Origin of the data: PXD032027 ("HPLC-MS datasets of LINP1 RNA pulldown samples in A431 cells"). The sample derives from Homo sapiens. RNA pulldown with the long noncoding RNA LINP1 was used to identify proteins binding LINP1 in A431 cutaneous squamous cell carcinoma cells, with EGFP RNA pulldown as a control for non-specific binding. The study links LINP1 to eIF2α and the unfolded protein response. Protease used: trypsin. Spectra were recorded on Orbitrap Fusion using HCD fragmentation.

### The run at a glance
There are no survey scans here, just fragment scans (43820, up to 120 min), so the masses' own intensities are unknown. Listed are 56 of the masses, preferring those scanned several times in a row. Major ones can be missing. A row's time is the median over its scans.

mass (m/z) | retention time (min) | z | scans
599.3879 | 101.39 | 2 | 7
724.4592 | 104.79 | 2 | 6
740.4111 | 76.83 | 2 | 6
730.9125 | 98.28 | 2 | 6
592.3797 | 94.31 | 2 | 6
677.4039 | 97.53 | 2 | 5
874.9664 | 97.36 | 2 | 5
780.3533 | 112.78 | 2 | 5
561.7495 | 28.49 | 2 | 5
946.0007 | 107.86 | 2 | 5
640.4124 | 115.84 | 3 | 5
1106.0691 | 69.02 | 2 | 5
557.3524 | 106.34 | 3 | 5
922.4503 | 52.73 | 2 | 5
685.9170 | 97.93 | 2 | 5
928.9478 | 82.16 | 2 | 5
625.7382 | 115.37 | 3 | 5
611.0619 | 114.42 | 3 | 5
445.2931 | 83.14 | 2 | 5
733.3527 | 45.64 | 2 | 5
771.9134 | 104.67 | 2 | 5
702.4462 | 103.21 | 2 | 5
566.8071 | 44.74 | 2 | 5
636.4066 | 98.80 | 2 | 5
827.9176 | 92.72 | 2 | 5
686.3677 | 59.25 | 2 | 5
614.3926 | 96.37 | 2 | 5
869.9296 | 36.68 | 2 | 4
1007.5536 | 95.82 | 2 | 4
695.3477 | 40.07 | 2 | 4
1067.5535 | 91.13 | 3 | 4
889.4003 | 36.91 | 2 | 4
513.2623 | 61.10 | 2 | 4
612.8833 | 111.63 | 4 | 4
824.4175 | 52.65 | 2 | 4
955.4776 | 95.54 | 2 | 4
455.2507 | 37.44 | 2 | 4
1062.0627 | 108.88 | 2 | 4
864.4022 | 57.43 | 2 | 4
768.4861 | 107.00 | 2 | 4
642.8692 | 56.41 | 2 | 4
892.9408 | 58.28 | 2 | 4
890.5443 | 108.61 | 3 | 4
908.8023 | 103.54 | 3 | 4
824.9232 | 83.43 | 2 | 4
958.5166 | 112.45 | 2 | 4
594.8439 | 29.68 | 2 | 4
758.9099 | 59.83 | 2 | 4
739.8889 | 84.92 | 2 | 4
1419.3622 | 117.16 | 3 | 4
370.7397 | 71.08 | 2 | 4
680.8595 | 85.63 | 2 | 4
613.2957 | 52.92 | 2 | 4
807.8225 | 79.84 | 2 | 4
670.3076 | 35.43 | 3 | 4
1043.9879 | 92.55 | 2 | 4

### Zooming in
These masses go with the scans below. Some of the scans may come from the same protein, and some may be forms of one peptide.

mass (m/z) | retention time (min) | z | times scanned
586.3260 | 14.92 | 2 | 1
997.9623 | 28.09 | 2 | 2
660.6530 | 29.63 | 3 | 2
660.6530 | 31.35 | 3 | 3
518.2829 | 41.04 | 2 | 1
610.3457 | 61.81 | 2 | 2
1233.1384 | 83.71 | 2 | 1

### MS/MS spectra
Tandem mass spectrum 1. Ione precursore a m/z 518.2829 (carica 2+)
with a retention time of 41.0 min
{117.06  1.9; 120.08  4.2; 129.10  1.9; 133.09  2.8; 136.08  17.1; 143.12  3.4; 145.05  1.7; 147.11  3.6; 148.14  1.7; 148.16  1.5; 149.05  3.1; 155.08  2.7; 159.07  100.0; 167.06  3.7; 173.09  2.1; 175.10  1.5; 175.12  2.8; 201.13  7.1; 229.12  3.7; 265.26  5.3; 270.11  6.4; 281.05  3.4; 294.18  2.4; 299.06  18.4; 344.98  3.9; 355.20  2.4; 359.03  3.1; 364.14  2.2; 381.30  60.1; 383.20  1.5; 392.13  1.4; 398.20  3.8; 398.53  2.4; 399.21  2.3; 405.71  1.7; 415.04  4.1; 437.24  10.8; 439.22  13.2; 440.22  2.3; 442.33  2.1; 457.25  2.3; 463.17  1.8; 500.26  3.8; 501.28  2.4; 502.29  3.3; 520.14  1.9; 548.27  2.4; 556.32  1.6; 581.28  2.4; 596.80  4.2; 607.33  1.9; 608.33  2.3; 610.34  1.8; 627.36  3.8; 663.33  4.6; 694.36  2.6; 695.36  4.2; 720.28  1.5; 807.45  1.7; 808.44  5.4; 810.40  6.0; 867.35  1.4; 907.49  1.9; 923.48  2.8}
Ions assigned: no ion series assigned
Likeliest peptide: unknown

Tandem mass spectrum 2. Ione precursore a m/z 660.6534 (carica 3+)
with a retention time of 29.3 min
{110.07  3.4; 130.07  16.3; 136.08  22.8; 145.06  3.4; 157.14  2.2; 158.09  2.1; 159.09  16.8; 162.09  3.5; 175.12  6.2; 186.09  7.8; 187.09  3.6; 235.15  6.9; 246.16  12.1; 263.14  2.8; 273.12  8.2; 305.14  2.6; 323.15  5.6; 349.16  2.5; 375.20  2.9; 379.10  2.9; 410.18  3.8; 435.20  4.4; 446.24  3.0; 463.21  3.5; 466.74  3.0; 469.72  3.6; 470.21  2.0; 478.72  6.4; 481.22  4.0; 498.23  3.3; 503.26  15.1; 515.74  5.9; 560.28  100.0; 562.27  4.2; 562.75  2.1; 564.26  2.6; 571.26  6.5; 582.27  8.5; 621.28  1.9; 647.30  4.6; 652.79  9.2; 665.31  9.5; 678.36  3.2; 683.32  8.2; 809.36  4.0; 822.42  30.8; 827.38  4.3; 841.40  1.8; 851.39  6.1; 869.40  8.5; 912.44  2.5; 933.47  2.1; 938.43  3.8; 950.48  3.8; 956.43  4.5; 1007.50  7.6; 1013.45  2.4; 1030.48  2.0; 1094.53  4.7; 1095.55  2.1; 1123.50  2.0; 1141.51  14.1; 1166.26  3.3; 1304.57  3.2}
Ions assigned: no ion series assigned
Likeliest peptide: unidentified

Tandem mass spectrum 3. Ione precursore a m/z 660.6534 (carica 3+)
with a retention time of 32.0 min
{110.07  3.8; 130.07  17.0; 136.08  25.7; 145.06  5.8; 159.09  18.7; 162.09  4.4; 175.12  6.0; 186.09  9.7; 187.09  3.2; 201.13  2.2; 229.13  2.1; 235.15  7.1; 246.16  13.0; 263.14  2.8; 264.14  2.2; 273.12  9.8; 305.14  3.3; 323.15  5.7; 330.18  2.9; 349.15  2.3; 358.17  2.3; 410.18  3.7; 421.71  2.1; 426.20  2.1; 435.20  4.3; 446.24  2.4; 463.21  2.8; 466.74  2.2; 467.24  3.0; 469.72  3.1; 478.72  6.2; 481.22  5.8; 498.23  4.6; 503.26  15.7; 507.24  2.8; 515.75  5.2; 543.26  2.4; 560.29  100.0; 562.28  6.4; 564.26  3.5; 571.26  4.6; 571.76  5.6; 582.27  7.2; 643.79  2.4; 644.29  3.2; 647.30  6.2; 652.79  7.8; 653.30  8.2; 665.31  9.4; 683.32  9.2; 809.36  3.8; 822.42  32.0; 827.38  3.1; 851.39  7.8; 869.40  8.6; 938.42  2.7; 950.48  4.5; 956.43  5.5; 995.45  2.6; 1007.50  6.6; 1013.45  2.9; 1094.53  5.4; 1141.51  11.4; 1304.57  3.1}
Ions assigned: 175.12 -> y1, 246.16 -> y2, 503.26 -> y4, 647.30 -> y11++, 1304.57 -> b12, 652.79 -> b12++, 229.13 -> y2-NH3, 358.17 -> y3-NH3, 1141.51 -> b11-CH4SO, 643.79 -> b12-H2O++, 644.29 -> b12-NH3++, 653.30 -> b12++ isotope
Likeliest peptide: SADVQGQEKM(ox)DVTAQEAR with an M+1 precursor
Confidence: 30%
Protein: Protein GVQW3 (GVQW3, Q3ZCU0), if the peptide is right

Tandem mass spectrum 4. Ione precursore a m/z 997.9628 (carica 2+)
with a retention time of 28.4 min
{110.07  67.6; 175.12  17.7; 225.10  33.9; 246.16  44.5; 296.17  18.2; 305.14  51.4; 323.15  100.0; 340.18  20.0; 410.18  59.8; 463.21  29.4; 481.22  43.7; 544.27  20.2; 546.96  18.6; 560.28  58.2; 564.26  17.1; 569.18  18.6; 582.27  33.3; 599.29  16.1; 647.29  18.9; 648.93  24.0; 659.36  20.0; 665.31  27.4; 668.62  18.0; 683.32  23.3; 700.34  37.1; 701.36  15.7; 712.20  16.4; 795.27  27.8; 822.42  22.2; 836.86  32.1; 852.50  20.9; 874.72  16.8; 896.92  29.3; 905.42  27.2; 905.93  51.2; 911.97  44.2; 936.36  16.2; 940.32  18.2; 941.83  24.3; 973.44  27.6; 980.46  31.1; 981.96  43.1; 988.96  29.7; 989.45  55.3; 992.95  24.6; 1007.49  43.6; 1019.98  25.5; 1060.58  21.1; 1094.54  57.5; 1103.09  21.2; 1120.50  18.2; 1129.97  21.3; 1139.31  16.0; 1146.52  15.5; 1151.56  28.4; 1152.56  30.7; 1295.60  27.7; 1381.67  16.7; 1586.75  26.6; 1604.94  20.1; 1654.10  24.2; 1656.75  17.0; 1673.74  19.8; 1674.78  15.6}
Ions assigned: no ion series assigned
Likeliest peptide: no confident match

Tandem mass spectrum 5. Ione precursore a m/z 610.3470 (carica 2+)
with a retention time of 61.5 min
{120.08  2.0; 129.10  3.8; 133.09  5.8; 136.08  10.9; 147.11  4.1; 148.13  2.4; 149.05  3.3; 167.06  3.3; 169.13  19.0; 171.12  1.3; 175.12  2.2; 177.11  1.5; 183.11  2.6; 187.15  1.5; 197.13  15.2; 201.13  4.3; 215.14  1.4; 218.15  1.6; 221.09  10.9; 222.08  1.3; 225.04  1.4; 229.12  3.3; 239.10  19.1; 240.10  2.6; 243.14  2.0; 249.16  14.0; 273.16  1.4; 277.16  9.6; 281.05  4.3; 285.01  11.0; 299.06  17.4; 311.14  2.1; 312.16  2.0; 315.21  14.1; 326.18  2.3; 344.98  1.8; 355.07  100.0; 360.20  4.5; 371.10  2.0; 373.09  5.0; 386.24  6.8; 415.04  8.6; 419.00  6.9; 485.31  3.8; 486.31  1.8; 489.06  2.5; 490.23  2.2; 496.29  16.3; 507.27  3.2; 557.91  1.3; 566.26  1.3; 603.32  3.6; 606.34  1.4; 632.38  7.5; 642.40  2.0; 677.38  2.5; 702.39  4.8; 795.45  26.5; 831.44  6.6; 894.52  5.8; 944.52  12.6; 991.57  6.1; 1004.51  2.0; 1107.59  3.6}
Ions assigned: 147.11 -> y1, 218.15 -> y2, 315.21 -> y3, 386.24 -> y4, 485.31 -> y5, 632.38 -> y6, 795.45 -> y7, 894.52 -> y8, 991.57 -> y9, 496.29 -> y9++, 229.12 -> b2, 326.18 -> b3, 129.10 -> y1-H2O, 201.13 -> a2, 312.16 -> int DPV, 360.20 -> int PVY, 507.27 -> int PVYF, 606.34 -> int PVYFV, 677.38 -> int PVYFVA, 120.08 -> imm(F), 136.08 -> imm(Y)
Likeliest peptide: LDPVYFVAPAK
Confidence: 99%
Protein: Laminin subunit gamma-2 (LAMC2, Q13753)

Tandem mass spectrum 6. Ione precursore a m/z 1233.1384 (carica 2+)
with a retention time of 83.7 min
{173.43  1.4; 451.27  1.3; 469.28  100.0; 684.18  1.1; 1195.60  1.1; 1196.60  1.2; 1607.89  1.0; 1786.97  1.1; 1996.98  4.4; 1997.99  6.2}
Ions assigned: 1996.98 -> y17, 469.28 -> b4, 451.27 -> b4-H2O, 1997.99 -> y17 isotope
Likeliest peptide: IQVQQPNMIKVYNQFMGGVDR
Confidence: 60%
Protein: Chimeric ERCC6-PGBD3 protein (ERCC6, P0DP91) (or a close relative), if the peptide is right

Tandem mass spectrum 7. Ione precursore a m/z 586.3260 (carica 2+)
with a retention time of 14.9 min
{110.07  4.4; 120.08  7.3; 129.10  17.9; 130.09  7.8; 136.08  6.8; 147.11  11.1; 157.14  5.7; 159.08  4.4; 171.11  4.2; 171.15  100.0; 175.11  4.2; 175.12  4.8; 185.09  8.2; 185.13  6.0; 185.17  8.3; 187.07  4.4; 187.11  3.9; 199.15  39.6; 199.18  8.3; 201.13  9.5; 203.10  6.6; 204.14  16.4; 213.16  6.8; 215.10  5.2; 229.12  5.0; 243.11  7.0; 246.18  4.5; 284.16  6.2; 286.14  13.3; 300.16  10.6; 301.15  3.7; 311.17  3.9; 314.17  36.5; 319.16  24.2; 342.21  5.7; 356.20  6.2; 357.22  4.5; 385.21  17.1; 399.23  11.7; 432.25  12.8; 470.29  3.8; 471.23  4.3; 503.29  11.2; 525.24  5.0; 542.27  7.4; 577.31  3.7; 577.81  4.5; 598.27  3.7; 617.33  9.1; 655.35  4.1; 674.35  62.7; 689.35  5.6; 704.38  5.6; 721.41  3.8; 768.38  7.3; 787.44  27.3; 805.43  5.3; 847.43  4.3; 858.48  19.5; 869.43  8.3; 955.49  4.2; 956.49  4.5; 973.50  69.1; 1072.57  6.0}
Ions assigned: 147.11 -> y1, 204.14 -> y2, 319.16 -> y3, 432.25 -> y4, 503.29 -> y5, 617.33 -> y6, 674.35 -> y7, 787.44 -> y8, 858.48 -> y9, 973.50 -> y10, 1072.57 -> y11, 199.15 -> b2, 314.17 -> b3, 385.21 -> b4, 129.10 -> y1-H2O, 130.09 -> y1-NH3, 187.11 -> y2-NH3, 301.15 -> y3-H2O, 955.49 -> y10-H2O, 956.49 -> y10-NH3, 171.15 -> a2, 357.22 -> a4, 577.81 -> p-NH3++, 157.14 -> int AL-CO, 159.08 -> int DA-CO, 171.11 -> int LG, 185.13 -> int AL, 187.07 -> int DA, 201.13 -> int ID-CO, 215.10 -> int VD, 229.12 -> int ID, 243.11 -> int GNA, 286.14 -> int VDA, 300.16 -> int DAL, 356.20 -> int ALGN, 399.23 -> int VDAL
Likeliest peptide: VVDALGNAIDGK
Confidence: 99%
Protein: ATP synthase F(1) complex subunit alpha, mitochondrial (ATP5F1A, P25705)

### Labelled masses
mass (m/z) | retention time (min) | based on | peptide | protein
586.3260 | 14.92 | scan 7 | VVDALGNAIDGK | ATP5F1A
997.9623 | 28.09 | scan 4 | no label | -
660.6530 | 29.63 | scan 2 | no label | -
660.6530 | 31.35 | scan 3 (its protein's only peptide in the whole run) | SADVQGQEKM(ox)DVTAQEAR with an M+1 precursor (only a guess) | GVQW3, if the peptide is right (rests on one peptide)
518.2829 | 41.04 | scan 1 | no label | -
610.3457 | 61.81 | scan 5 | LDPVYFVAPAK | LAMC2
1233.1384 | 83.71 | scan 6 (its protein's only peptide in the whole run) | IQVQQPNMIKVYNQFMGGVDR (uncertain) | ERCC6 (or a close relative), if the peptide is right (rests on one peptide)